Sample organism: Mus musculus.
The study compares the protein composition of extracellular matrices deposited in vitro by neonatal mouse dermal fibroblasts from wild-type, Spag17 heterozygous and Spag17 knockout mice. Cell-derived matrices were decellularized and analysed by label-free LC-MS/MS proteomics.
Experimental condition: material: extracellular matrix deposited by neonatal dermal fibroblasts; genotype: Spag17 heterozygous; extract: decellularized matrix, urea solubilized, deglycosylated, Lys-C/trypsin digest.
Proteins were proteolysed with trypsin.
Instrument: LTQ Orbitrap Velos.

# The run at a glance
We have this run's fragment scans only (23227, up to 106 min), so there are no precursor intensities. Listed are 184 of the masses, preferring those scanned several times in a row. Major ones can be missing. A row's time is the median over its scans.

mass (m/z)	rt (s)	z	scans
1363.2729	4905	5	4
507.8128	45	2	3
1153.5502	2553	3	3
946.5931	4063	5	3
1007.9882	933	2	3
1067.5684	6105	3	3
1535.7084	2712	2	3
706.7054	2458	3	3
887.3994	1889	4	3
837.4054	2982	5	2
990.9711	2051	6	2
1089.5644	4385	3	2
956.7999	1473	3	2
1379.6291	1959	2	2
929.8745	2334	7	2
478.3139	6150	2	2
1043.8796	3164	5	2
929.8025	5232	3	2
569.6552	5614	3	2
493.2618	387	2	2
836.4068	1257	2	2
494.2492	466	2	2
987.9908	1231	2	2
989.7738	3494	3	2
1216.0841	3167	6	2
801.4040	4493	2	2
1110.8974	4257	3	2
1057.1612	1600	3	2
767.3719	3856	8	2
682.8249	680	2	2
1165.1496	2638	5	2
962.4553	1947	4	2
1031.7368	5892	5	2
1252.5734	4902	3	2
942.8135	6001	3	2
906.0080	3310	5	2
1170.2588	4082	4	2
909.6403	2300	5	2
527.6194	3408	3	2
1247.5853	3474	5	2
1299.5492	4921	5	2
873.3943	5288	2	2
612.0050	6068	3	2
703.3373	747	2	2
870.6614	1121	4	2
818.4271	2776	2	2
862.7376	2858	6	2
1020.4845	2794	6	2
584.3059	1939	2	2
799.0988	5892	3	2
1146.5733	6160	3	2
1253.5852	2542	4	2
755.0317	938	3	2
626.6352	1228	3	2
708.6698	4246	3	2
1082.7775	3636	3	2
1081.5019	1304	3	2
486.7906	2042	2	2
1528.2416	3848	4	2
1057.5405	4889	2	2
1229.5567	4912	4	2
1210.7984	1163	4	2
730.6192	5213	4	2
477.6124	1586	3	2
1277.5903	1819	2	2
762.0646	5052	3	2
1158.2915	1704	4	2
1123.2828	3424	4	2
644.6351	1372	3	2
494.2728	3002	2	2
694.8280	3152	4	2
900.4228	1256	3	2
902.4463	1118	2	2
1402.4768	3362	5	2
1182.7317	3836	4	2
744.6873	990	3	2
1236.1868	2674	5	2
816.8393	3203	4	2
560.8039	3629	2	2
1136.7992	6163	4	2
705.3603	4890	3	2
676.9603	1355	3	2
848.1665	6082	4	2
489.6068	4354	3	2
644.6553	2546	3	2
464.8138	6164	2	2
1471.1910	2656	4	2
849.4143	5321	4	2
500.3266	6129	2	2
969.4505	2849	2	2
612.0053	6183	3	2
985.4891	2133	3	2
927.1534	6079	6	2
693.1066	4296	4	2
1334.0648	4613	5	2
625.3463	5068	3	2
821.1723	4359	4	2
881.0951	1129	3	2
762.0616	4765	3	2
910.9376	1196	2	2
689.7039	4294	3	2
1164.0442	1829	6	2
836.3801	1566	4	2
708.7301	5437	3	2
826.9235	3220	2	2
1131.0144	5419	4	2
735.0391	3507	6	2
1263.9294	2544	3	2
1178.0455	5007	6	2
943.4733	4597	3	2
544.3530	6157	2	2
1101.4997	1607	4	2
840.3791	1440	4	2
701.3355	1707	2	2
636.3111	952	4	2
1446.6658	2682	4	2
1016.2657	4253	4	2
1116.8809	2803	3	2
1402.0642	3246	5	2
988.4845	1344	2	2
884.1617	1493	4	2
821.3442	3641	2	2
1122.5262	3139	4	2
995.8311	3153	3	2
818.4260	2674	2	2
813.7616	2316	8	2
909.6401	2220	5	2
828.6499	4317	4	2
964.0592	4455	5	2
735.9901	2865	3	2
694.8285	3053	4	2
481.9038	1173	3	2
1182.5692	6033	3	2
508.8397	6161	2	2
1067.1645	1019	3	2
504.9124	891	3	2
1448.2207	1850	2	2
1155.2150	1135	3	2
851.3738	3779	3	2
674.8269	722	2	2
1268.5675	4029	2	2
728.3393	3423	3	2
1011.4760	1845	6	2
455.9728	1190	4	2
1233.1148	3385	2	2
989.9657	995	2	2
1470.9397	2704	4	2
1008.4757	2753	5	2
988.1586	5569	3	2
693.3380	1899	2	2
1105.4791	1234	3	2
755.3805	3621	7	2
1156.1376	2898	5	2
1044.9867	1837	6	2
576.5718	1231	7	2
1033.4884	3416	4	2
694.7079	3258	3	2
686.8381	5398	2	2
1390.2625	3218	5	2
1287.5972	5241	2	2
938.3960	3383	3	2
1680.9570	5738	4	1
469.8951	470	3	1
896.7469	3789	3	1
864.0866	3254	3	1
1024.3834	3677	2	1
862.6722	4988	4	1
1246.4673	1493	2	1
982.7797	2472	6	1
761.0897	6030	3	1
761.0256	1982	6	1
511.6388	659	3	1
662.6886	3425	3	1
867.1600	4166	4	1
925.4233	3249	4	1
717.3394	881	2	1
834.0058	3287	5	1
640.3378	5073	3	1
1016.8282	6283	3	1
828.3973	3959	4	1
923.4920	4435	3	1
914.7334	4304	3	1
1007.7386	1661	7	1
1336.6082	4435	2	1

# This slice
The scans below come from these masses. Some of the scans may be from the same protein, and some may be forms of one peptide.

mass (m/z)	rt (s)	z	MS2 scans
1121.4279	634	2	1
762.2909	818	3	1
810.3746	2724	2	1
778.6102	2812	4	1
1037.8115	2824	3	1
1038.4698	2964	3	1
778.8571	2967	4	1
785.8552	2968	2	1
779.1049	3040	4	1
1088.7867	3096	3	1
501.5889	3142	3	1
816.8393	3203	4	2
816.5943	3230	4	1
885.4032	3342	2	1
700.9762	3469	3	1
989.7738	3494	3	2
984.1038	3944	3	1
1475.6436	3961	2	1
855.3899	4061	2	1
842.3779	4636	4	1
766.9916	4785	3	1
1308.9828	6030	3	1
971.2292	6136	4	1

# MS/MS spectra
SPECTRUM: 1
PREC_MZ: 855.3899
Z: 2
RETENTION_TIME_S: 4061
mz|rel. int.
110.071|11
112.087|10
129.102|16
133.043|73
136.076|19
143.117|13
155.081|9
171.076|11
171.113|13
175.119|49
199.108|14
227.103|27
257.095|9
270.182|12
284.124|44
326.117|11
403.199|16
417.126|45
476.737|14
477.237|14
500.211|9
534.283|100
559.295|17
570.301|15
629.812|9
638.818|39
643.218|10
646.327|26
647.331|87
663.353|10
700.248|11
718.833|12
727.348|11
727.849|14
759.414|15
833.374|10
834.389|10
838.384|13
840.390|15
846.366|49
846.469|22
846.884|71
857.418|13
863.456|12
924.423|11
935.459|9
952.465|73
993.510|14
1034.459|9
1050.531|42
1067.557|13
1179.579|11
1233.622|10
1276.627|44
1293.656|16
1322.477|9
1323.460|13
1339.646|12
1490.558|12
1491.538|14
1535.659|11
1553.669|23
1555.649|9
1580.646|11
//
Peak labels: y1 +R at 175.119, y6 at 663.353, y10 at 1067.557, y10^2 at 534.283, y12 +PE at 1293.656, y12^2 at 647.331, y13^2 +C[Carbamidomethyl] at 727.348, b2 +C[Pyro-carbamidomethyl]L at 257.095, b3 +C[Carbamidomethyl] at 417.126, b5 +PE at 643.218, b6 +G at 700.248, b14 at 1535.659, y5-17 at 559.295, y6-17 at 646.327, y7-17 at 759.414, y9-17 at 993.510, y10-17 at 1050.531, y11-17 at 1179.579, y12-17 at 1276.627, y12-17^2 at 638.818, y13-17^2 at 718.833, precursor-17^2 at 846.884, int. PE-28 at 199.108, int. PE at 227.103, int. PEG at 284.124, immonium R-17 at 112.087, immonium C(cam) at 133.043, y13^2 iso1 at 727.849
What it could be:
  C[Pyro-carbamidomethyl]LC[Carbamidomethyl]PEGFSLSSTGRR (confidence 75%)
From: Fibrillin-1 (Fbn1, Q61554), if the peptide is right

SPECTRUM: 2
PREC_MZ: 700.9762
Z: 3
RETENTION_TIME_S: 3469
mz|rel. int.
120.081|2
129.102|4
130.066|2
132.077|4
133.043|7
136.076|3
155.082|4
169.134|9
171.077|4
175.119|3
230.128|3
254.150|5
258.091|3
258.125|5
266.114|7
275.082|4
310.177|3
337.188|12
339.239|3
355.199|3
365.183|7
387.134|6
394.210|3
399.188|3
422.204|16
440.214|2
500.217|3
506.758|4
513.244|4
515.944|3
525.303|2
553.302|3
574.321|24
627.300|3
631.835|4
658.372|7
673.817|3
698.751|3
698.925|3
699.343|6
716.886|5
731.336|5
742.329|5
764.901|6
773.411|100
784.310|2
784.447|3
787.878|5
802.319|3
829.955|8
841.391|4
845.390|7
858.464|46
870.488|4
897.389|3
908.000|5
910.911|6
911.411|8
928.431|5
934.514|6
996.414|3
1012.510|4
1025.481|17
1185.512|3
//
Peak labels: y2 +YK at 310.177, y5 +TSE at 627.300, y6 +N[Deamidated] at 742.329, y7 +V at 841.391, y8 +S at 928.431, y9 +P at 1025.481, y10 +C[Carbamidomethyl] at 1185.512, b2 +AW at 258.125, b5 +GTP at 513.244, b7 +C[Carbamidomethyl]E at 802.319, y1-18 at 129.102, b7-18 at 784.310, b8-18 at 897.389, a2 at 230.128, immonium C(cam) at 133.043, immonium Y at 136.076
What it could be:
  AWGTPC[Carbamidomethyl]ELC[Carbamidomethyl]PSVN[Deamidated]TSEYK as its M+1 isotope (confidence 55%)
From: Fibrillin-1 (Fbn1, Q61554), if the peptide is right

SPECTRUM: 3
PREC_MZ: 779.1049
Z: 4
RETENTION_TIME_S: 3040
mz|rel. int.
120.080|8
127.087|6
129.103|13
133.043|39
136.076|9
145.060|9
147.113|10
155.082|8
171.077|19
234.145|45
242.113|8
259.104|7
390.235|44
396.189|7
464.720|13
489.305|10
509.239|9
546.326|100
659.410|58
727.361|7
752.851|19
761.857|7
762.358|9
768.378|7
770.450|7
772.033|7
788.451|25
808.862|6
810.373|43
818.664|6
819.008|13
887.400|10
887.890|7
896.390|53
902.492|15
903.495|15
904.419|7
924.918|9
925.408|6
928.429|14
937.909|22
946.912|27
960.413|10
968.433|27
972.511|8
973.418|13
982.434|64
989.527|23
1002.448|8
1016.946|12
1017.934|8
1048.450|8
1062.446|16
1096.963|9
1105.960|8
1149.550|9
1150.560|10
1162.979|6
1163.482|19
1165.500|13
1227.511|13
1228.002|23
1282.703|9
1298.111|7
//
Peak labels: y1 +K at 147.113, y2 +S at 234.145, y4 +GV at 390.235, y5 +V at 489.305, y6 +G at 546.326, y7 +I at 659.410, y8 +E at 788.451, y9 +N at 902.492, y10 +S at 989.527, y11 +C[Carbamidomethyl] at 1149.550, y22^3 at 768.378, b2 +SG at 145.060, b3 +N at 259.104, b13^2 at 752.851, b14^2 +N[Deamidated] at 810.373, b16^2 +GD at 896.390, b17^2 +T at 946.912, b18^2 +A at 982.434, b19^2 +C[Carbamidomethyl] at 1062.446, b20^2 +S at 1105.960, b21^2 +N at 1162.979, b22^2 +E at 1227.511, b22^3 at 818.664, b27^3 at 960.413, y1-18 at 129.103, y8-18 at 770.450, y10-17 at 972.511, b16-17^2 at 887.890, b17-18^2 at 937.909, b18-18^2 at 973.418, b20-18^2 at 1096.963, immonium C(cam) at 133.043, immonium Y at 136.076, y9 iso1 at 903.495, y11 iso1 at 1150.560, b21^2 iso1 at 1163.482
What it could be:
  SGNC[Carbamidomethyl]YLDIRPRGDN[Deamidated]GDTAC[Carbamidomethyl]SNEIGVGVSK as its M+1 isotope (confidence 90%)
From: Fibrillin-1 (Fbn1, Q61554)

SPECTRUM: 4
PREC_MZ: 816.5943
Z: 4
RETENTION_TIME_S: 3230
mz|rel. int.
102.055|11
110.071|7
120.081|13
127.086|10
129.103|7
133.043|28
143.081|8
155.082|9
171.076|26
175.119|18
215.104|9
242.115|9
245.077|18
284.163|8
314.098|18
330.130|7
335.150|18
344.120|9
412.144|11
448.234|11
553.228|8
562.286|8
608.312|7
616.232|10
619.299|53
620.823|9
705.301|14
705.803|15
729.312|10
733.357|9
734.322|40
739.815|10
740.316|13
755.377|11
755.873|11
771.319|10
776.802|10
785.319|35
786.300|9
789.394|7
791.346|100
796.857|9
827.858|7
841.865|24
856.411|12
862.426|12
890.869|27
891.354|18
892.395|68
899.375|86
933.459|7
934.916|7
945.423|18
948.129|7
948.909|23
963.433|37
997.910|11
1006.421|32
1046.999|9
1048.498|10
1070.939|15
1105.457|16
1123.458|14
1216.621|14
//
Peak labels: y1 +R at 175.119, y2 +C[Carbamidomethyl] at 335.150, y3 +L at 448.234, y5 +GN at 619.299, y6 +N[Deamidated] at 734.322, y7 +G at 791.346, y8 +T at 892.395, y9 +A at 963.433, y10 +C[Carbamidomethyl] at 1123.458, b3 +C[Carbamidomethyl]NH at 412.144, b5 +GF at 616.232, b6 +I at 729.312, b12^2 at 705.301, b13^2 +C[Carbamidomethyl] at 785.319, b14^2 +I at 841.865, b15^2 +D at 899.375, b16^2 +V at 948.909, b17^2 +D at 1006.421, b18^2 +E at 1070.939, y9-18 at 945.423, y10-18 at 1105.457, y10-18^2 at 553.228, b13-17^2 at 776.802, b15-17^2 at 890.869, b17-17^2 at 997.910, a1 at 133.043, int. DV at 215.104, int. DE at 245.077, int. DVD at 330.130, int. NND at 344.120, immonium E at 102.055, immonium H at 110.071, immonium F at 120.081, b12^2 iso1 at 705.803
What it could be:
  C[Carbamidomethyl]NHGFILSHNNDC[Carbamidomethyl]IDVDEC[Carbamidomethyl]ATGN[Deamidated]GNLC[Carbamidomethyl]R (confidence 98%)
From: Fibrillin-1 (Fbn1, Q61554)

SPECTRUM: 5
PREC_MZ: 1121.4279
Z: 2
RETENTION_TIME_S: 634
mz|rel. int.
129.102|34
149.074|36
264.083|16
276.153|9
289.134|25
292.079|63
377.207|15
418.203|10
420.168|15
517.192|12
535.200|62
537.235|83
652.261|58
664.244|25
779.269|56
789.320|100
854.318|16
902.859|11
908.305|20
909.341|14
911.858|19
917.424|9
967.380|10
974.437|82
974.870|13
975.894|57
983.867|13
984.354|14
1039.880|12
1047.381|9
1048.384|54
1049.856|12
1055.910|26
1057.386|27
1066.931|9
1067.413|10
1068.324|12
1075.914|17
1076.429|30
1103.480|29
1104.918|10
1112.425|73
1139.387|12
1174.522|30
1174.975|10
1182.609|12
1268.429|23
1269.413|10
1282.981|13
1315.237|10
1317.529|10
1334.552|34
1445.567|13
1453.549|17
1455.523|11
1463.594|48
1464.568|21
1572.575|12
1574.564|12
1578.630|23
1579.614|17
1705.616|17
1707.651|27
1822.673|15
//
Peak labels: y2 +EK at 276.153, y3 +T at 377.207, y4 +C[Carbamidomethyl] at 537.235, y5 +D at 652.261, y6 +H at 789.320, y7 +K at 917.424, y8 +G at 974.437, y9 +E at 1103.480, y10 +A at 1174.522, y11 +C[Carbamidomethyl] at 1334.552, y12 +E at 1463.594, y13 +D at 1578.630, y14 +E at 1707.651, y14^2 at 854.318, y15 +D at 1822.673, y15^2 at 911.858, y16^2 +K at 975.894, y17^2 +C[Carbamidomethyl] at 1055.910, b2 +MC[Carbamidomethyl] at 292.079, b3 +K at 420.168, b4 +D at 535.200, b5 +E at 664.244, b6 +D at 779.269, b7 +E at 908.305, b8 +C[Carbamidomethyl] at 1068.324, b9 +A at 1139.387, b10 +E at 1268.429, b12 +GK at 1453.549, b14 +HD at 1705.616, b16^2 +C[Carbamidomethyl]T at 983.867, b17^2 +E at 1048.384, y1-18 at 129.102, y11-17 at 1317.529, y12-18 at 1445.567, y15-18^2 at 902.859, y16-17^2 at 967.380, y17-17^2 at 1047.381, b4-18 at 517.192, b13-18 at 1572.575, b17-17^2 at 1039.880, a2 at 264.083, precursor-18^2 at 1112.425, int. C[Carbamidomethyl]K at 289.134
What it could be:
  MC[Carbamidomethyl]KDEDEC[Carbamidomethyl]AEGKHDC[Carbamidomethyl]TEK (confidence 99%)
From: Fibrillin-1 (Fbn1, Q61554)

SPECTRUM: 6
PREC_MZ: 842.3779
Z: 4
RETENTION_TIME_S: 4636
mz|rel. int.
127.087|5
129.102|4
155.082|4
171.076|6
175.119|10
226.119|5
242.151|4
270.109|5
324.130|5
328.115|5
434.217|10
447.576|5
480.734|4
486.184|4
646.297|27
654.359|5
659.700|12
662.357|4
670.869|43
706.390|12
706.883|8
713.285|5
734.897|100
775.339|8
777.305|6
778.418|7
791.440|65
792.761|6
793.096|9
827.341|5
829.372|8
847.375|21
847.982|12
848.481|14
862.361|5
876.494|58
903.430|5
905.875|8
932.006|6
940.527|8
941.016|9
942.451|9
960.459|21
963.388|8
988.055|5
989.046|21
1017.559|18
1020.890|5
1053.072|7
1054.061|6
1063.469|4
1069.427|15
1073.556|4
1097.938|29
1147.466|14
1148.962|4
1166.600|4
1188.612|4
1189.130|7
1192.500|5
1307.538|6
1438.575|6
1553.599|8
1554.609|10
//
Peak labels: y1 +R at 175.119, y3 +VC[Carbamidomethyl] at 434.217, y6 +EPD at 775.339, y7 +K at 903.430, y8 +C[Carbamidomethyl] at 1063.469, y9 +E at 1192.500, y10 +D at 1307.538, y11 +M at 1438.575, y12 +D at 1553.599, y12^2 at 777.305, y14^2 +AV at 862.361, y15^2 +S at 905.875, y16^2 +D at 963.388, y17^2 +D at 1020.890, y18^2 +P at 1069.427, y18^3 at 713.285, y19^2 +G at 1097.938, y20^2 +V at 1147.466, b2 +QI at 242.151, b5 +C[Carbamidomethyl]PF at 646.297, b8 +GSG at 847.375, b9 +I at 960.459, b10 +I at 1073.556, b8-18 at 829.372, b9-18 at 942.451, int. GPD at 270.109, int. PDD at 328.115, int. PDDSA at 486.184, y12 iso1 at 1554.609
What it could be:
  QIC[Carbamidomethyl]PFGSGIIVGPDDSAVDMDEC[Carbamidomethyl]KEPDVC[Carbamidomethyl]R (confidence 99%)
From: Fibrillin-1 (Fbn1, Q61554)

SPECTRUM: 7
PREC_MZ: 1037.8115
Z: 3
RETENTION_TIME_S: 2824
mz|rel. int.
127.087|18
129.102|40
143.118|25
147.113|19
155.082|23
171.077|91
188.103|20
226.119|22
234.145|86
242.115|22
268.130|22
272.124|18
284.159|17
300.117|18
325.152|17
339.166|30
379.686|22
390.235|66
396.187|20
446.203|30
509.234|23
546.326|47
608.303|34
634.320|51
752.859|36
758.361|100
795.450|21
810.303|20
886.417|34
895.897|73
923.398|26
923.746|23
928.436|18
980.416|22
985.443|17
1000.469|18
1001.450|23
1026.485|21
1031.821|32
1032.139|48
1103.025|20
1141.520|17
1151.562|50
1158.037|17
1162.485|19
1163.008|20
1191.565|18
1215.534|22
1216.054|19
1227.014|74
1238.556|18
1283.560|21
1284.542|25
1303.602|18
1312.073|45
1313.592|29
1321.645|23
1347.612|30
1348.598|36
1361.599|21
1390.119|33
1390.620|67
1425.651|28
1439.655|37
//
Peak labels: y1 +K at 147.113, y2 +S at 234.145, y4 +GV at 390.235, y6 +GV at 546.326, y13 at 1321.645, y22^2 at 1151.562, b7 at 810.303, b8 +I at 923.398, b13^2 at 752.859, b16^2 +NGD at 895.897, b21^2 at 1162.485, b22^2 +E at 1227.014, b23^2 +I at 1283.560, b24^2 +G at 1312.073, b25^2 +V at 1361.599, b26^2 +G at 1390.119, b27^2 +V at 1439.655, y1-18 at 129.102, precursor-18^3 at 1031.821, precursor-17^3 at 1032.139, b26^2 iso1 at 1390.620
What it could be:
  SGNC[Carbamidomethyl]YLDIRPRGDNGDTAC[Carbamidomethyl]SNEIGVGVSK (confidence 90%)
From: Fibrillin-1 (Fbn1, Q61554)

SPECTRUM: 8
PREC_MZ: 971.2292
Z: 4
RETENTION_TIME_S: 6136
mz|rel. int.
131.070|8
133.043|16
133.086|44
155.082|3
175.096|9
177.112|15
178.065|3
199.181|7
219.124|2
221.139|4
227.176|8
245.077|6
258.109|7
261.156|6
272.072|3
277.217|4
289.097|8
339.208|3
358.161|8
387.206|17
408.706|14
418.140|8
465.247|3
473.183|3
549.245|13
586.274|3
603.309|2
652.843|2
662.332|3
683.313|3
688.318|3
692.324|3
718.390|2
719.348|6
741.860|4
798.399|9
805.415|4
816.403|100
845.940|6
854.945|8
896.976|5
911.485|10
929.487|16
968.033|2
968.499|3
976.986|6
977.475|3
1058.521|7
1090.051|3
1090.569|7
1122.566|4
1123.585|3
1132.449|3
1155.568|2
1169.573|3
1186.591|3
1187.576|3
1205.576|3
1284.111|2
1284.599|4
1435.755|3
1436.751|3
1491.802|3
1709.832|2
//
Peak labels: y3 +GGK at 261.156, y5 +C[Carbamidomethyl]Q at 549.245, y6 +L at 662.332, y7 +G at 719.348, y8 +P at 816.403, y8^2 at 408.706, y9 +L at 929.487, y9^2 at 465.247, y10 +E at 1058.521, y11 +Q at 1186.591, y21^2 at 1187.576, b2 +IL at 227.176, b3 +C[Carbamidomethyl] at 387.206, b15^2 at 805.415, b16^2 +V at 854.945, b17^2 +I at 911.485, b18^2 +L at 968.033, b20^2 +ED at 1090.051, y11-17 at 1169.573, y23-17^2 at 1284.111, b16-18^2 at 845.940, a2 at 199.181, int. PG at 155.082, int. ED at 245.077, int. QE at 258.109, int. C[Carbamidomethyl]Q at 289.097, int. LED at 358.161, int. EC[Carbamidomethyl]Q at 418.140, immonium C(cam) at 133.043
What it could be:
  ILC[Carbamidomethyl]PGGEGFRPNPITVILEDIDEC[Carbamidomethyl]QELPGLC[Carbamidomethyl]QGGK (confidence 90%)
From: Fibrillin-1 (Fbn1, Q61554)

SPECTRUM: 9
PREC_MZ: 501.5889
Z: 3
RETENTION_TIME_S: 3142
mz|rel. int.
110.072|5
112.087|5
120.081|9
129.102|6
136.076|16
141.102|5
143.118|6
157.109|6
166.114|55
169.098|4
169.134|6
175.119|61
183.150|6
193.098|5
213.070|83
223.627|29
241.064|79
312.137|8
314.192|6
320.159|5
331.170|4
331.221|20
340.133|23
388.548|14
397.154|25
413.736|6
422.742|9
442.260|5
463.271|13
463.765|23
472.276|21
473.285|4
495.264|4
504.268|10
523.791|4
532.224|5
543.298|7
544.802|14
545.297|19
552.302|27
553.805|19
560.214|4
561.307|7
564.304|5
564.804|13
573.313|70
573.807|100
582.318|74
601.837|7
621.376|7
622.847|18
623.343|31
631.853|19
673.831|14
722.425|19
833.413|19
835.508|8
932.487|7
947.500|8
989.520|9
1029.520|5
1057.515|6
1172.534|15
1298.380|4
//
Peak labels: y1 +R at 175.119, y2 +R at 331.221, y2^2 at 166.114, y3^2 +D at 223.627, y6^2 +LRE at 422.742, y7^2 +V at 472.276, y8^2 +Y at 553.805, y9^2 +G at 582.318, y9^3 at 388.548, y10^2 +V at 631.853, b2 +C[Pyro-carbamidomethyl]P at 241.064, b3 +V at 340.133, b4 +G at 397.154, b5 +Y at 560.214, b9 at 1057.515, b10 +D at 1172.534, y1-18 at 157.109, y2-17 at 314.192, y6-18^2 at 413.736, y7-18^2 at 463.271, y7-17^2 at 463.765, y8-18^2 at 544.802, y8-17^2 at 545.297, y9-18^2 at 573.313, y9-17^2 at 573.807, y10-18^2 at 622.847, y10-17^2 at 623.343, a2 at 213.070, a3 at 312.137, a5 at 532.224, a9 at 1029.520, int. VGY at 320.159, immonium R-17 at 112.087, immonium Y at 136.076
What it could be:
  C[Pyro-carbamidomethyl]PVGYVLREDRR (confidence 75%)
From: Fibrillin-1 (Fbn1, Q61554), if the peptide is right

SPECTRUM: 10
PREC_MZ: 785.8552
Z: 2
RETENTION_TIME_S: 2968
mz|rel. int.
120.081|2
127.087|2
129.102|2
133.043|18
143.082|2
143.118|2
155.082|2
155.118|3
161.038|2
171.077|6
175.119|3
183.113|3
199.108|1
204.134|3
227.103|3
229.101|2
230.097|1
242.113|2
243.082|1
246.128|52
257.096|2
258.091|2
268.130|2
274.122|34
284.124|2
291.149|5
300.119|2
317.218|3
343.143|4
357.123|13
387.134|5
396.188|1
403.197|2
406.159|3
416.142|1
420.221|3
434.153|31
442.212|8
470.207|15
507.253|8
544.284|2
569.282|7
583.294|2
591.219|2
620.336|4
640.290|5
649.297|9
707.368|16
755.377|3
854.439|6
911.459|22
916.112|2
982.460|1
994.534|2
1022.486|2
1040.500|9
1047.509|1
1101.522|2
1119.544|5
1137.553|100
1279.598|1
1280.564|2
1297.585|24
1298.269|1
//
Peak labels: y1 +R at 175.119, y4 +STG at 420.221, y5 +S at 507.253, y6 +L at 620.336, y7 +S at 707.368, y8 +F at 854.439, y9 +G at 911.459, y10 +E at 1040.500, y11 +P at 1137.553, y11^2 at 569.282, y12 +C[Carbamidomethyl] at 1297.585, y12^2 at 649.297, b2 +C[Carbamidomethyl]L at 274.122, b3 +C[Carbamidomethyl] at 434.153, y4-17 at 403.197, y10-18 at 1022.486, y11-18 at 1119.544, y12-17 at 1280.564, y12-18^2 at 640.290, b3-18 at 416.142, a1 at 133.043, a2 at 246.128, a3 at 406.159, int. PE-28 at 199.108, int. PE at 227.103, int. C[Carbamidomethyl]P-28 at 230.097, int. C[Carbamidomethyl]P at 258.091, int. PEG at 284.124, int. C[Carbamidomethyl]PE at 387.134, immonium F at 120.081
What it could be:
  C[Carbamidomethyl]LC[Carbamidomethyl]PEGFSLSSTGR (confidence 99%)
From: Fibrillin-1 (Fbn1, Q61554)

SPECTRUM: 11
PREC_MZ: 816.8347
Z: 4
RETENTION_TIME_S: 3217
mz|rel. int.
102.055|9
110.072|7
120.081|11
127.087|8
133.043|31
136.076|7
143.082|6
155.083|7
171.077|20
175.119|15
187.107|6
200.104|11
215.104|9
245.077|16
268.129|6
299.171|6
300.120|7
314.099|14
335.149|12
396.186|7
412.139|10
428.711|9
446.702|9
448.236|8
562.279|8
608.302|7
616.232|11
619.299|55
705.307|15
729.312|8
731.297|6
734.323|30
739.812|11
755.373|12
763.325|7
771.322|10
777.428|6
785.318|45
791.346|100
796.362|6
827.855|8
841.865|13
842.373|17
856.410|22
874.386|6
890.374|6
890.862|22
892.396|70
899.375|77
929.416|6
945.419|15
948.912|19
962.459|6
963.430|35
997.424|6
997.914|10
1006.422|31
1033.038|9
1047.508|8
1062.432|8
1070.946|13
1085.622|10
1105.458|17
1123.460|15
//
Peak labels: y1 +R at 175.119, y2 +C[Carbamidomethyl] at 335.149, y3 +L at 448.236, y4 +N at 562.279, y5 +G at 619.299, y6 +N[Deamidated] at 734.323, y7 +G at 791.346, y8 +T at 892.396, y8^2 at 446.702, y9 +A at 963.430, y10 +C[Carbamidomethyl] at 1123.460, b3 +C[Carbamidomethyl]NH at 412.139, b5 +GF at 616.232, b6 +I at 729.312, b12^2 at 705.307, b13^2 +C[Carbamidomethyl] at 785.318, b14^2 +I at 841.865, b15^2 +D at 899.375, b16^2 +V at 948.912, b17^2 +D at 1006.422, b18^2 +E at 1070.946, y8-18 at 874.386, y9-18 at 945.419, y10-18 at 1105.458, b15-18^2 at 890.374, b15-17^2 at 890.862, b17-18^2 at 997.424, b17-17^2 at 997.914, b18-17^2 at 1062.432, a1 at 133.043, int. DV-28 at 187.107, int. DV at 215.104, int. DE at 245.077, immonium E at 102.055, immonium H at 110.072, immonium F at 120.081, b14^2 iso1 at 842.373
What it could be:
  C[Carbamidomethyl]NHGFILSHNNDC[Carbamidomethyl]IDVDEC[Carbamidomethyl]ATGN[Deamidated]GNLC[Carbamidomethyl]R as its M+1 isotope (confidence 90%)
From: Fibrillin-1 (Fbn1, Q61554)

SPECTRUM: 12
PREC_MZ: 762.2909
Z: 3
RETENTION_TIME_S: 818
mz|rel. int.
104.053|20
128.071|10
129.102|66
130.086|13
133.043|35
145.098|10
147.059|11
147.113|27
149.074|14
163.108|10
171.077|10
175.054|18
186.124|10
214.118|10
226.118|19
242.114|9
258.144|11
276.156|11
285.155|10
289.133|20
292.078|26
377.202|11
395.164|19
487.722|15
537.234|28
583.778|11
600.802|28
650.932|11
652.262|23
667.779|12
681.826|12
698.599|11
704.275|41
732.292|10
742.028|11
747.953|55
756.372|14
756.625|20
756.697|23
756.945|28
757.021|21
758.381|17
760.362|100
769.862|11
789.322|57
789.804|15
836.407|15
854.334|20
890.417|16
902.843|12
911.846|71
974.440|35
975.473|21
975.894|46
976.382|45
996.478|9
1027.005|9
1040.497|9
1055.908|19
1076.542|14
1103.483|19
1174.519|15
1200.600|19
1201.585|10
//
Compared with scan 5, this peptide measures about 43.01 Da heavier. Recurring here: that scan's y6, y8, y9, y10, y14^2, y15^2, y16^2 and y17^2.
Peak labels: y1 +K at 147.113, y2 +E at 276.156, y3 +T at 377.202, y4 +C[Carbamidomethyl] at 537.234, y5 +D at 652.262, y6 +H at 789.322, y6^2 at 395.164, y8 +GK at 974.440, y8^2 at 487.722, y9 +E at 1103.483, y10 +A at 1174.519, y11^2 +C[Carbamidomethyl] at 667.779, y12^2 +E at 732.292, y13^2 +D at 789.804, y14^2 +E at 854.334, y15^2 +D at 911.846, y16^2 +K at 975.894, y16^3 at 650.932, y17^2 +C[Carbamidomethyl] at 1055.908, y17^3 at 704.275, b1 +[Carbamyl]-M at 175.054, y1-18 at 129.102, y1-17 at 130.086, y2-18 at 258.144, y15-18^2 at 902.843, a1 at 147.059, precursor-17^3 at 756.625, int. GK at 186.124, int. C[Carbamidomethyl]K at 289.133, immonium M at 104.053, immonium C(cam) at 133.043
What it could be:
  [Carbamyl]-MC[Carbamidomethyl]KDEDEC[Carbamidomethyl]AEGKHDC[Carbamidomethyl]TEK (confidence 85%)
From: Fibrillin-1 (Fbn1, Q61554)

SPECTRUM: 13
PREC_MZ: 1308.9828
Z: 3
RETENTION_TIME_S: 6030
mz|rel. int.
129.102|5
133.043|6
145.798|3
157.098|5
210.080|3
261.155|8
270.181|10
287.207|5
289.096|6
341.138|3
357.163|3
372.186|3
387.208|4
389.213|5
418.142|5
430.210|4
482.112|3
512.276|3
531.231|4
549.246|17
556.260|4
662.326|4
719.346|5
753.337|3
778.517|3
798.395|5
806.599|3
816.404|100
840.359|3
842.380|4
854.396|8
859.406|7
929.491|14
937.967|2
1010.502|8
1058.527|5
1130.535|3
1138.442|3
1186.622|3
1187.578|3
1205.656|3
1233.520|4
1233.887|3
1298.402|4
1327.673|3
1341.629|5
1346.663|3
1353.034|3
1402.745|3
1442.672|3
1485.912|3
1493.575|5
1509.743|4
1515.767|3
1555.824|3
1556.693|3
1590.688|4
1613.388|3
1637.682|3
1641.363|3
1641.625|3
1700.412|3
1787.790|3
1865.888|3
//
Peak labels: y3 +GGK at 261.155, y4 +Q at 389.213, y5 +C[Carbamidomethyl] at 549.246, y6 +L at 662.326, y7 +G at 719.346, y8 +P at 816.404, y9 +L at 929.491, y10 +E at 1058.527, y14 at 1590.688, y21^2 at 1187.578, b1 +[Carbamyl]-I at 157.098, b2 +L at 270.181, b3 +C[Carbamidomethyl] at 430.210, b10 at 1130.535, b12 +PN at 1341.629, y4-17 at 372.186, a1 at 129.102, int. C[Carbamidomethyl]Q at 289.096, immonium C(cam) at 133.043
What it could be:
  [Carbamyl]-ILC[Carbamidomethyl]PGGEGFRPNPITVILEDIDEC[Carbamidomethyl]QELPGLC[Carbamidomethyl]QGGK (confidence 40%)
From: Fibrillin-1 (Fbn1, Q61554), if the peptide is right

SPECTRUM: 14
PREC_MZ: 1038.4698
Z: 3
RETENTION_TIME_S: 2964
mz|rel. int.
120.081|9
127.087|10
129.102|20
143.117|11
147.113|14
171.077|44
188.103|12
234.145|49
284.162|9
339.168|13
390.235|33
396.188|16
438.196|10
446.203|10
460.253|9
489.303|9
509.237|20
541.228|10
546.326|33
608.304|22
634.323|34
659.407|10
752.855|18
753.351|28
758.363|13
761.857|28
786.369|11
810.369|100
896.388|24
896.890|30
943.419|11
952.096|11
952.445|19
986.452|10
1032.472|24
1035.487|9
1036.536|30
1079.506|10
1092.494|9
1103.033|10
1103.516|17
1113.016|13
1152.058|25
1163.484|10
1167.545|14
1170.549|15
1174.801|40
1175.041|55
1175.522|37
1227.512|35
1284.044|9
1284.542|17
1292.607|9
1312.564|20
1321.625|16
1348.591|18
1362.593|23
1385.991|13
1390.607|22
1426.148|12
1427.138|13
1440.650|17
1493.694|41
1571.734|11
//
Peak labels: y1 +K at 147.113, y2 +S at 234.145, y4 +GV at 390.235, y5 +V at 489.303, y6 +G at 546.326, y7 +I at 659.407, y15 at 1493.694, y22^2 at 1152.058, b9 at 1079.506, b13^2 at 752.855, b14^2 +N[Deamidated] at 810.369, b16^2 +GD at 896.388, b22^2 at 1227.512, b23^2 +I at 1284.044, b24^2 +G at 1312.564, b26^2 +VG at 1390.607, y1-18 at 129.102, precursor-17^3 at 1032.472, b13^2 iso1 at 753.351, b16^2 iso1 at 896.890, b23^2 iso1 at 1284.542
What it could be:
  SGNC[Carbamidomethyl]YLDIRPRGDN[Deamidated]GDTAC[Carbamidomethyl]SNEIGVGVSK as its M+1 isotope (confidence 90%)
From: Fibrillin-1 (Fbn1, Q61554)

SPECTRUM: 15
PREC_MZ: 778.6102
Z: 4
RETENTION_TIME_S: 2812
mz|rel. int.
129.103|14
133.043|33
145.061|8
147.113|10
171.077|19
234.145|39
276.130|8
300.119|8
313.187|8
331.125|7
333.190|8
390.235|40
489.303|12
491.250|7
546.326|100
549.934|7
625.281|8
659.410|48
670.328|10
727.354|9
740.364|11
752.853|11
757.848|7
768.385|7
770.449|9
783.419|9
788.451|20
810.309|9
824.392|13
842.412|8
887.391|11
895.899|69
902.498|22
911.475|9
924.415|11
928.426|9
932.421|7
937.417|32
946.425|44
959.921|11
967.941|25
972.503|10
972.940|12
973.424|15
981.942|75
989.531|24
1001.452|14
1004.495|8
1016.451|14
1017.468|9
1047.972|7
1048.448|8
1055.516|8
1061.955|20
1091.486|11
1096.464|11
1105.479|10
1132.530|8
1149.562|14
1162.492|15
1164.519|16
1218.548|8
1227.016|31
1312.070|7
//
Same neutral mass as scan 7, at another charge and at about the same time. Shared peaks include that scan's b16^2, b21^2, b22^2, b24^2, y1, y2, y4 and y6.
Peak labels: y1 +K at 147.113, y2 +S at 234.145, y4 +GV at 390.235, y5 +V at 489.303, y6 +G at 546.326, y7 +I at 659.410, y8 +E at 788.451, y9 +N at 902.498, y10 +S at 989.531, y11 +C[Carbamidomethyl] at 1149.562, b2 +SG at 145.061, b7 at 810.309, b13^2 at 752.853, b16^2 +NGD at 895.899, b17^2 +T at 946.425, b18^2 +A at 981.942, b19^2 +C[Carbamidomethyl] at 1061.955, b20^2 +S at 1105.479, b21^2 +N at 1162.492, b22^2 +E at 1227.016, b24^2 +IG at 1312.070, y1-18 at 129.103, y8-18 at 770.449, y10-17 at 972.503, y11-17 at 1132.530, b16-17^2 at 887.391, b17-18^2 at 937.417, b18-18^2 at 972.940, b18-17^2 at 973.424, b20-18^2 at 1096.464, int. GVGV at 313.187, int. SNE at 331.125, immonium C(cam) at 133.043
What it could be:
  SGNC[Carbamidomethyl]YLDIRPRGDNGDTAC[Carbamidomethyl]SNEIGVGVSK (confidence 99%)
From: Fibrillin-1 (Fbn1, Q61554)

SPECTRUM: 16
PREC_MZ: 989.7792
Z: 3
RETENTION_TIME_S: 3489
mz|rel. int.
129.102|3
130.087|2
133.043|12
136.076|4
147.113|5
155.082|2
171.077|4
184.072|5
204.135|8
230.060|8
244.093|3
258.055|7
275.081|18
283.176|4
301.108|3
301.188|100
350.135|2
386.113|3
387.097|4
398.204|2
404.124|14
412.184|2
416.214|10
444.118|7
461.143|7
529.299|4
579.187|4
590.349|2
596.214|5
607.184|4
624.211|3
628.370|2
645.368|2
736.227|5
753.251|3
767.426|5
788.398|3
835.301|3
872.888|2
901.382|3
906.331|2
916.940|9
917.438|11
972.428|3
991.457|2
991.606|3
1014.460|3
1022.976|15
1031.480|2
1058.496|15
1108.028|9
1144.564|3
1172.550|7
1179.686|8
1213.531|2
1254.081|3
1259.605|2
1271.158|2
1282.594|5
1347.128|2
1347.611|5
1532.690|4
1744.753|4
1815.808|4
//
Peak labels: y1 +K at 147.113, y2 +G at 204.135, y3 +P at 301.188, y4 +D at 416.214, y5 +L at 529.299, y6 +V at 628.370, y7 +C[Carbamidomethyl] at 788.398, y8 +E at 917.438, y9 +N at 1031.480, y10 +I at 1144.564, y11 +D at 1259.605, y16^2 at 916.940, y18^2 +PD at 1022.976, y19^2 +A at 1058.496, y20^2 +V at 1108.028, y21^2 +E at 1172.550, y22^2 +Y at 1254.081, y23^2 +G at 1282.594, b2 +C[Carbamidomethyl]N at 275.081, b3 +E at 404.124, b4 +G at 461.143, b5 +Y at 624.211, b6 +E at 753.251, y1-18 at 129.102, y1-17 at 130.087, y3-18 at 283.176, y4-18 at 398.204, y9-17 at 1014.460, b2-17 at 258.055, b3-18 at 386.113, b3-17 at 387.097, b4-17 at 444.118, b5-17 at 607.184, b6-17 at 736.227, b7-17 at 835.301, b8-17 at 906.331, a1 at 133.043, a5 at 596.214, int. PG at 155.082, int. NE at 244.093, int. EGY at 350.135, immonium Y at 136.076
What it could be:
  C[Carbamidomethyl]NEGYEVAPDGRTC[Carbamidomethyl]VDINEC[Carbamidomethyl]VLDPGK (confidence 90%)
From: Fibrillin-1 (Fbn1, Q61554)

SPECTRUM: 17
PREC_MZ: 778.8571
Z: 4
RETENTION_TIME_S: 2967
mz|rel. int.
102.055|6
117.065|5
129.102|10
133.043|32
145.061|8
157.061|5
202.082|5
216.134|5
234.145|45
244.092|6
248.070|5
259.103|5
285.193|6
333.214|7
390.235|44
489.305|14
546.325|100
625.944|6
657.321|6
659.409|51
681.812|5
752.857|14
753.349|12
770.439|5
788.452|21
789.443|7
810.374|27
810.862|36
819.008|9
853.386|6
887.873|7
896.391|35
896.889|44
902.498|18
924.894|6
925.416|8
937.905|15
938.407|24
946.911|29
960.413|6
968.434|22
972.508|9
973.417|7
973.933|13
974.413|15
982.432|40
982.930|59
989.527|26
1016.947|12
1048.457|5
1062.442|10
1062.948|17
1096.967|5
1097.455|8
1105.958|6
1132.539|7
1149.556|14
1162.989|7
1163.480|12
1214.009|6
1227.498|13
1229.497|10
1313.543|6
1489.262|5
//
Relative to scan 7, this peptide measures about 0.99 Da heavier. Recurring here: that scan's b13^2, y2, y4 and y6. Moved by the same mass, divided by the ion's charge: that scan's b16^2 to 896.391, b21^2 to 1162.989, b22^2 to 1227.498.
Peak labels: y2 +SK at 234.145, y3 +V at 333.214, y4 +G at 390.235, y5 +V at 489.305, y6 +G at 546.325, y7 +I at 659.409, y8 +E at 788.452, y9 +N at 902.498, y10 +S at 989.527, y11 +C[Carbamidomethyl] at 1149.556, b2 +SG at 145.061, b3 +N at 259.103, b13^2 at 752.857, b14^2 +N[Deamidated] at 810.374, b16^2 +GD at 896.391, b17^2 +T at 946.911, b18^2 +A at 982.432, b19^2 +C[Carbamidomethyl] at 1062.442, b20^2 +S at 1105.958, b21^2 +N at 1162.989, b22^2 +E at 1227.498, y1-18 at 129.102, y2-18 at 216.134, y8-18 at 770.439, y10-17 at 972.508, y11-17 at 1132.539, b16-17^2 at 887.873, b17-18^2 at 937.905, b17-17^2 at 938.407, b18-18^2 at 973.417, b20-18^2 at 1096.967, b20-17^2 at 1097.455, a2 at 117.065, int. SN at 202.082, int. NE at 244.092, int. C[Carbamidomethyl]S at 248.070, immonium E at 102.055, immonium C(cam) at 133.043, b16^2 iso1 at 896.889, b18^2 iso1 at 982.930, b19^2 iso1 at 1062.948, b21^2 iso1 at 1163.480
What it could be:
  SGNC[Carbamidomethyl]YLDIRPRGDN[Deamidated]GDTAC[Carbamidomethyl]SNEIGVGVSK (confidence 90%)
From: Fibrillin-1 (Fbn1, Q61554)

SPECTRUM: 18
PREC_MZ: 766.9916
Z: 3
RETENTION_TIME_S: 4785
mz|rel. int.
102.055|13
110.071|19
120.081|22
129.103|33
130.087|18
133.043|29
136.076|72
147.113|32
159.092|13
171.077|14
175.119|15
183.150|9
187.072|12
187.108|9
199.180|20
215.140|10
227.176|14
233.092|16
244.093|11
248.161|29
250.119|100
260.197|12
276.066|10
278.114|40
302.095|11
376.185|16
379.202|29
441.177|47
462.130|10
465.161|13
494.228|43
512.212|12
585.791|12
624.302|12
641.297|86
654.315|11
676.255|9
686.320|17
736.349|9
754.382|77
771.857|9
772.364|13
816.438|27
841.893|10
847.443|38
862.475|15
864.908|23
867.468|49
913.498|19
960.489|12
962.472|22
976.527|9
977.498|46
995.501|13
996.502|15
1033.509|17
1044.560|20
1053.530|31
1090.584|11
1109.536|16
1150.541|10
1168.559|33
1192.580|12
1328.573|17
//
Peak labels: y1 +K at 147.113, y2 +T at 248.161, y3 +M at 379.202, y4 +N[Deamidated] at 494.228, y5 +F at 641.297, y6 +L at 754.382, y7 +L at 867.468, y8 +E at 996.502, y9 +G at 1053.530, y10 +D at 1168.559, b2 +NY at 278.114, b3 +Y at 441.177, b4 +A at 512.212, y1-18 at 129.103, y1-17 at 130.087, y10-18 at 1150.541, a2 at 250.119, int. AD at 187.072, int. LL-28 at 199.180, int. LL at 227.176, int. N[Deamidated]Q at 244.093, int. C[Carbamidomethyl]D at 276.066, int. LFN[Deamidated] at 376.185, int. C[Carbamidomethyl]DGE at 462.130, int. YADN[Deamidated] at 465.161, immonium E at 102.055, immonium F at 120.081, immonium C(cam) at 133.043, immonium Y at 136.076
What it could be:
  NYYADN[Deamidated]QTC[Carbamidomethyl]DGELLFN[Deamidated]MTK (confidence 40%)
  NYYADNQTC[Carbamidomethyl]DGELLFN[Deamidated]MTK as its M+1 isotope (confidence 35%)
  NYYADNQ[Deamidated]TC[Carbamidomethyl]DGELLFN[Deamidated]MTK (confidence 20%)
From: Fibrillin-1 (Fbn1, Q61554)

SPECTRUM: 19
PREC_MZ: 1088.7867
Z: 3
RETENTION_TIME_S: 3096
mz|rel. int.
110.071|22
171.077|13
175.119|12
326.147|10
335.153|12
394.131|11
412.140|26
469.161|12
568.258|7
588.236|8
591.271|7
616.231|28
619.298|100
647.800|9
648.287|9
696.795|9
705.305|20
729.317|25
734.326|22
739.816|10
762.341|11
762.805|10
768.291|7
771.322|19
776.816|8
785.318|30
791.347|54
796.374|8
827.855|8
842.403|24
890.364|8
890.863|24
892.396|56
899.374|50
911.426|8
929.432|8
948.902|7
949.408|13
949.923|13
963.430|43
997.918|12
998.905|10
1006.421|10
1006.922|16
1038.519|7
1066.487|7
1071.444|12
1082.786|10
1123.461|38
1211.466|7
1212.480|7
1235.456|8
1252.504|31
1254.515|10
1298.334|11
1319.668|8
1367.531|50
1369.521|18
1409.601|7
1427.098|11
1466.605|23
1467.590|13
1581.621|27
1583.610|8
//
Peak labels: y1 +R at 175.119, y2 +C[Carbamidomethyl] at 335.153, y5 +GNL at 619.298, y6 +N[Deamidated] at 734.326, y7 +G at 791.347, y8 +T at 892.396, y9 +A at 963.430, y10 +C[Carbamidomethyl] at 1123.461, y11 +E at 1252.504, y12 +D at 1367.531, y13 +V at 1466.605, y14 +D at 1581.621, y21^2 at 1211.466, b3 +C[Carbamidomethyl]NH at 412.140, b4 +G at 469.161, b5 +F at 616.231, b6 +I at 729.317, b7 +L at 842.403, b8 +S at 929.432, b9 +H at 1066.487, b12 +NND at 1409.601, b12^2 at 705.305, b13^2 +C[Carbamidomethyl] at 785.318, b15^2 +ID at 899.374, b16^2 +V at 948.902, b17^2 +D at 1006.421, b3-18 at 394.131, b8-18 at 911.426, b12-17^2 at 696.795, b15-18^2 at 890.364, b15-17^2 at 890.863, b17-17^2 at 997.918, a5 at 588.236, precursor-17^3 at 1082.786, immonium H at 110.071, b16^2 iso1 at 949.408, b17^2 iso1 at 1006.922
What it could be:
  C[Carbamidomethyl]NHGFILSHNNDC[Carbamidomethyl]IDVDEC[Carbamidomethyl]ATGN[Deamidated]GNLC[Carbamidomethyl]R as its M+1 isotope (confidence 90%)
From: Fibrillin-1 (Fbn1, Q61554)

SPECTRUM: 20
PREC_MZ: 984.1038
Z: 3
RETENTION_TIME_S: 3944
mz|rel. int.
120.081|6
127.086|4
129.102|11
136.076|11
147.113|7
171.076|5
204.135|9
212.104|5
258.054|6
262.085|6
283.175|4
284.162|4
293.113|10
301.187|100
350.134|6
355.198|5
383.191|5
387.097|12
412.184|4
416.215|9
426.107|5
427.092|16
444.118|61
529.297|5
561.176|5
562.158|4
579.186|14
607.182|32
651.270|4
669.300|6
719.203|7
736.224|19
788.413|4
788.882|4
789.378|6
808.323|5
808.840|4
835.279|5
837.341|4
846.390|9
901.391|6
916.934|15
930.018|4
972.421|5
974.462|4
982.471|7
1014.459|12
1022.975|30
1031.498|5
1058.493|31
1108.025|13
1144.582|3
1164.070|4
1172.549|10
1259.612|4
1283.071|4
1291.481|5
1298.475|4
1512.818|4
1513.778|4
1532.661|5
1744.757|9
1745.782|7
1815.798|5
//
Peak labels: y1 +K at 147.113, y2 +G at 204.135, y3 +P at 301.187, y4 +D at 416.215, y5 +L at 529.297, y16^2 at 916.934, y18^2 +PD at 1022.975, y19^2 +A at 1058.493, y20^2 +V at 1108.025, y21^2 +E at 1172.549, b2 +C[Carbamidomethyl]N[Ammonia-loss] at 258.054, b3 +E at 387.097, b4 +G at 444.118, b5 +Y at 607.182, b6 +E at 736.224, y1-18 at 129.102, y3-18 at 283.175, y3-17 at 284.162, y9-17 at 1014.459, b4-18 at 426.107, b4-17 at 427.092, b6-17 at 719.203, b15-18^2 at 837.341, a5 at 579.186, int. TC[Carbamidomethyl] at 262.085, int. YE at 293.113, int. EGY at 350.134, int. VAPD at 383.191, immonium Y at 136.076
What it could be:
  C[Carbamidomethyl]N[Ammonia-loss]EGYEVAPDGRTC[Carbamidomethyl]VDINEC[Carbamidomethyl]VLDPGK (confidence 40%)
From: Fibrillin-1 (Fbn1, Q61554), if the peptide is right

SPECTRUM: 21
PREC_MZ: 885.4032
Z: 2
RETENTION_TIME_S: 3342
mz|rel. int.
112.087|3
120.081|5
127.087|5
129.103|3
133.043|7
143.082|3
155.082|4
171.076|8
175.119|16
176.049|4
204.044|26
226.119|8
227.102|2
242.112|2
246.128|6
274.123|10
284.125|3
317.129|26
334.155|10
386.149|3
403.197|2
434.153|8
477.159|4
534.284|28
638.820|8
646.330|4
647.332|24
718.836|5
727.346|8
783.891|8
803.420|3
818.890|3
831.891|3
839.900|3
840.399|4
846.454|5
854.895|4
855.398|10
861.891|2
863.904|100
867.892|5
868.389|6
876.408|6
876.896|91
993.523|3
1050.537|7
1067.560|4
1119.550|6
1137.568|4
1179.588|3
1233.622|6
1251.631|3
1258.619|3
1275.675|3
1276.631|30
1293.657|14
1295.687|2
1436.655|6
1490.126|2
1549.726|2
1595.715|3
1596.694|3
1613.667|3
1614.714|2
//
Peak labels: y1 +R at 175.119, y10 at 1067.560, y10^2 at 534.284, y12 +PE at 1293.657, y12^2 at 647.332, y13^2 +C[Carbamidomethyl] at 727.346, y14^2 +L at 783.891, b1 +[Carbamyl]-C[Carbamidomethyl] at 204.044, b2 +L at 317.129, b3 +C[Carbamidomethyl] at 477.159, y6-17 at 646.330, y10-17 at 1050.537, y12-17 at 1276.631, y12-17^2 at 638.820, y13-17 at 1436.655, y13-17^2 at 718.836, a1 at 176.049, precursor-18^2 at 876.408, precursor-17^2 at 876.896, int. PE at 227.102, int. LC[Carbamidomethyl]-28 at 246.128, int. LC[Carbamidomethyl] at 274.123, int. PEG at 284.125, immonium R-17 at 112.087, immonium F at 120.081, immonium C(cam) at 133.043
What it could be:
  [Carbamyl]-C[Carbamidomethyl]LC[Carbamidomethyl]PEGFSLSSTGRR (confidence 40%)
From: Fibrillin-1 (Fbn1, Q61554), if the peptide is right

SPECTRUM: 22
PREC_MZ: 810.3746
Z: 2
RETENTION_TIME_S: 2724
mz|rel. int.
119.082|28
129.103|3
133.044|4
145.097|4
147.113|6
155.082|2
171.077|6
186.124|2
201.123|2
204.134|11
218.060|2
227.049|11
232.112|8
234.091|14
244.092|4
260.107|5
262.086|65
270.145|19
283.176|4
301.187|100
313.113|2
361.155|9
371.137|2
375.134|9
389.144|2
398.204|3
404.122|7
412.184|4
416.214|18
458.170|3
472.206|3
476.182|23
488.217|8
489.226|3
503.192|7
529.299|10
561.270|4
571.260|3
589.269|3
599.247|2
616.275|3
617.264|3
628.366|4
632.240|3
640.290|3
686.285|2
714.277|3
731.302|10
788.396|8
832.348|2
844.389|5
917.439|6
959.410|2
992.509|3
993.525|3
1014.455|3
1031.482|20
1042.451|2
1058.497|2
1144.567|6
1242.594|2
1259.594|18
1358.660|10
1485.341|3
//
Compared with scan 16, the neutral mass is about 1347.58 Da lighter. Recurring here: that scan's y4, y5, y6, y7, y8, y9, y10 and y11.
Peak labels: y1 +K at 147.113, y2 +G at 204.134, y3 +P at 301.187, y4 +D at 416.214, y5 +L at 529.299, y6 +V at 628.366, y7 +C[Carbamidomethyl] at 788.396, y8 +E at 917.439, y9 +N at 1031.482, y10 +I at 1144.567, y11 +D at 1259.594, y12 +V at 1358.660, b2 +TC[Carbamidomethyl] at 262.086, b3 +V at 361.155, b4 +D at 476.182, b5 +I at 589.269, b7 +NE at 832.348, y1-18 at 129.103, y2-18 at 186.124, y3-18 at 283.176, y4-18 at 398.204, y9-17 at 1014.455, b4-18 at 458.170, b5-18 at 571.260, b6-17 at 686.285, a2 at 234.091, a5 at 561.270, int. PG at 155.082, int. C[Carbamidomethyl]V-28 at 232.112, int. NE at 244.092, int. C[Carbamidomethyl]V at 260.107, int. C[Carbamidomethyl]VD at 375.134, int. NEC[Carbamidomethyl] at 404.122, int. DINE at 472.206, int. C[Carbamidomethyl]VDI at 488.217, int. NEC[Carbamidomethyl]V at 503.192, immonium C(cam) at 133.044
What it could be:
  TC[Carbamidomethyl]VDINEC[Carbamidomethyl]VLDPGK (confidence 99%)
From: Fibrillin-1 (Fbn1, Q61554)

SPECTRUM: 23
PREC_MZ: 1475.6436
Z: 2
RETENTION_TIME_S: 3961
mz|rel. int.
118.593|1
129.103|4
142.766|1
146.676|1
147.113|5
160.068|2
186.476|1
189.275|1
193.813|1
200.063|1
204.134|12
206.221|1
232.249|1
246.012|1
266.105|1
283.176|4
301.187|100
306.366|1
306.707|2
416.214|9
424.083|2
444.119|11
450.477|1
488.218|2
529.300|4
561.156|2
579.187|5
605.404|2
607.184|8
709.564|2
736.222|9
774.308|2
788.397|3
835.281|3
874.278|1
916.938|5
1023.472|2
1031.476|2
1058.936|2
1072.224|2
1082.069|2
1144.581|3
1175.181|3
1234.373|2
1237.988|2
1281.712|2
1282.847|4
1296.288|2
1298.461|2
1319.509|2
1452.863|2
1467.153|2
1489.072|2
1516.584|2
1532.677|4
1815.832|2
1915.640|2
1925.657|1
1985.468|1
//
Compared with scan 16, this peptide measures about 17.04 Da lighter. Shared peaks include scan 16's y2, y3, y4, y5, y7, y9, y10 and y16^2. Moved by the same mass: that scan's b6 to 736.222.
Peak labels: y1 +K at 147.113, y2 +G at 204.134, y3 +P at 301.187, y4 +D at 416.214, y5 +L at 529.300, y7 +C[Carbamidomethyl]V at 788.397, y9 +NE at 1031.476, y10 +I at 1144.581, y16^2 at 916.938, b4 at 444.119, b5 +Y at 607.184, b6 +E at 736.222, b7 +V at 835.281, y1-18 at 129.103, y3-18 at 283.176, y16-17 at 1815.832, a5 at 579.187, int. C[Carbamidomethyl]VDI at 488.218
What it could be:
  C[Carbamidomethyl]N[Ammonia-loss]EGYEVAPDGRTC[Carbamidomethyl]VDINEC[Carbamidomethyl]VLDPGK (confidence 70%)
From: Fibrillin-1 (Fbn1, Q61554), if the peptide is right

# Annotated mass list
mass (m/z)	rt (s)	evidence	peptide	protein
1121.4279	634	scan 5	MC[Carbamidomethyl]KDEDEC[Carbamidomethyl]AEGKHDC[Carbamidomethyl]TEK	Fbn1
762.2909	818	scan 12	[Carbamyl]-MC[Carbamidomethyl]KDEDEC[Carbamidomethyl]AEGKHDC[Carbamidomethyl]TEK	Fbn1
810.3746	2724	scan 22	TC[Carbamidomethyl]VDINEC[Carbamidomethyl]VLDPGK	Fbn1
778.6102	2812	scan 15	SGNC[Carbamidomethyl]YLDIRPRGDNGDTAC[Carbamidomethyl]SNEIGVGVSK	Fbn1
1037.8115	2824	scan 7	SGNC[Carbamidomethyl]YLDIRPRGDNGDTAC[Carbamidomethyl]SNEIGVGVSK	Fbn1
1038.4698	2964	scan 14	SGNC[Carbamidomethyl]YLDIRPRGDN[Deamidated]GDTAC[Carbamidomethyl]SNEIGVGVSK as its M+1 isotope	Fbn1
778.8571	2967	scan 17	SGNC[Carbamidomethyl]YLDIRPRGDN[Deamidated]GDTAC[Carbamidomethyl]SNEIGVGVSK	Fbn1
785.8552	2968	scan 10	C[Carbamidomethyl]LC[Carbamidomethyl]PEGFSLSSTGR	Fbn1
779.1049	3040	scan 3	SGNC[Carbamidomethyl]YLDIRPRGDN[Deamidated]GDTAC[Carbamidomethyl]SNEIGVGVSK as its M+1 isotope	Fbn1
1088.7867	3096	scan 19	C[Carbamidomethyl]NHGFILSHNNDC[Carbamidomethyl]IDVDEC[Carbamidomethyl]ATGN[Deamidated]GNLC[Carbamidomethyl]R as its M+1 isotope	Fbn1
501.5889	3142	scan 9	C[Pyro-carbamidomethyl]PVGYVLREDRR (uncertain)	Fbn1, if the peptide is right
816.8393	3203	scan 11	C[Carbamidomethyl]NHGFILSHNNDC[Carbamidomethyl]IDVDEC[Carbamidomethyl]ATGN[Deamidated]GNLC[Carbamidomethyl]R as its M+1 isotope	Fbn1
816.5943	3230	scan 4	C[Carbamidomethyl]NHGFILSHNNDC[Carbamidomethyl]IDVDEC[Carbamidomethyl]ATGN[Deamidated]GNLC[Carbamidomethyl]R	Fbn1
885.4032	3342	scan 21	[Carbamyl]-C[Carbamidomethyl]LC[Carbamidomethyl]PEGFSLSSTGRR (only a guess)	Fbn1, if the peptide is right
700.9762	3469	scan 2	AWGTPC[Carbamidomethyl]ELC[Carbamidomethyl]PSVN[Deamidated]TSEYK as its M+1 isotope (uncertain)	Fbn1, if the peptide is right
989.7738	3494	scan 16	C[Carbamidomethyl]NEGYEVAPDGRTC[Carbamidomethyl]VDINEC[Carbamidomethyl]VLDPGK	Fbn1
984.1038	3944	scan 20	C[Carbamidomethyl]N[Ammonia-loss]EGYEVAPDGRTC[Carbamidomethyl]VDINEC[Carbamidomethyl]VLDPGK (only a guess)	Fbn1, if the peptide is right
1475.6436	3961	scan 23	C[Carbamidomethyl]N[Ammonia-loss]EGYEVAPDGRTC[Carbamidomethyl]VDINEC[Carbamidomethyl]VLDPGK (uncertain)	Fbn1, if the peptide is right
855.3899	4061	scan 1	C[Pyro-carbamidomethyl]LC[Carbamidomethyl]PEGFSLSSTGRR (uncertain)	Fbn1, if the peptide is right
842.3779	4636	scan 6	QIC[Carbamidomethyl]PFGSGIIVGPDDSAVDMDEC[Carbamidomethyl]KEPDVC[Carbamidomethyl]R	Fbn1
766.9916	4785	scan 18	NYYADN[Deamidated]QTC[Carbamidomethyl]DGELLFN[Deamidated]MTK (modification uncertain)	Fbn1
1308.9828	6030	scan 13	[Carbamyl]-ILC[Carbamidomethyl]PGGEGFRPNPITVILEDIDEC[Carbamidomethyl]QELPGLC[Carbamidomethyl]QGGK (only a guess)	Fbn1, if the peptide is right
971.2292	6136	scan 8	ILC[Carbamidomethyl]PGGEGFRPNPITVILEDIDEC[Carbamidomethyl]QELPGLC[Carbamidomethyl]QGGK	Fbn1

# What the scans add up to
- Scans 3, 4, 5, 6, 7, 8, 10, 11, 12, 14, 15, 16, 17, 18, 19 and 22: 9 peptides of Fibrillin-1 (Fbn1, Q61554). These scans cover residues 1533-1561, 1589-1623, 1700-1718, 1918-1945, 1960-1985, 2040-2053, 2111-2140 and 2246-2263 of its 2873 residues. Scans 1, 2, 9, 13, 20, 21 and 23 may belong here too.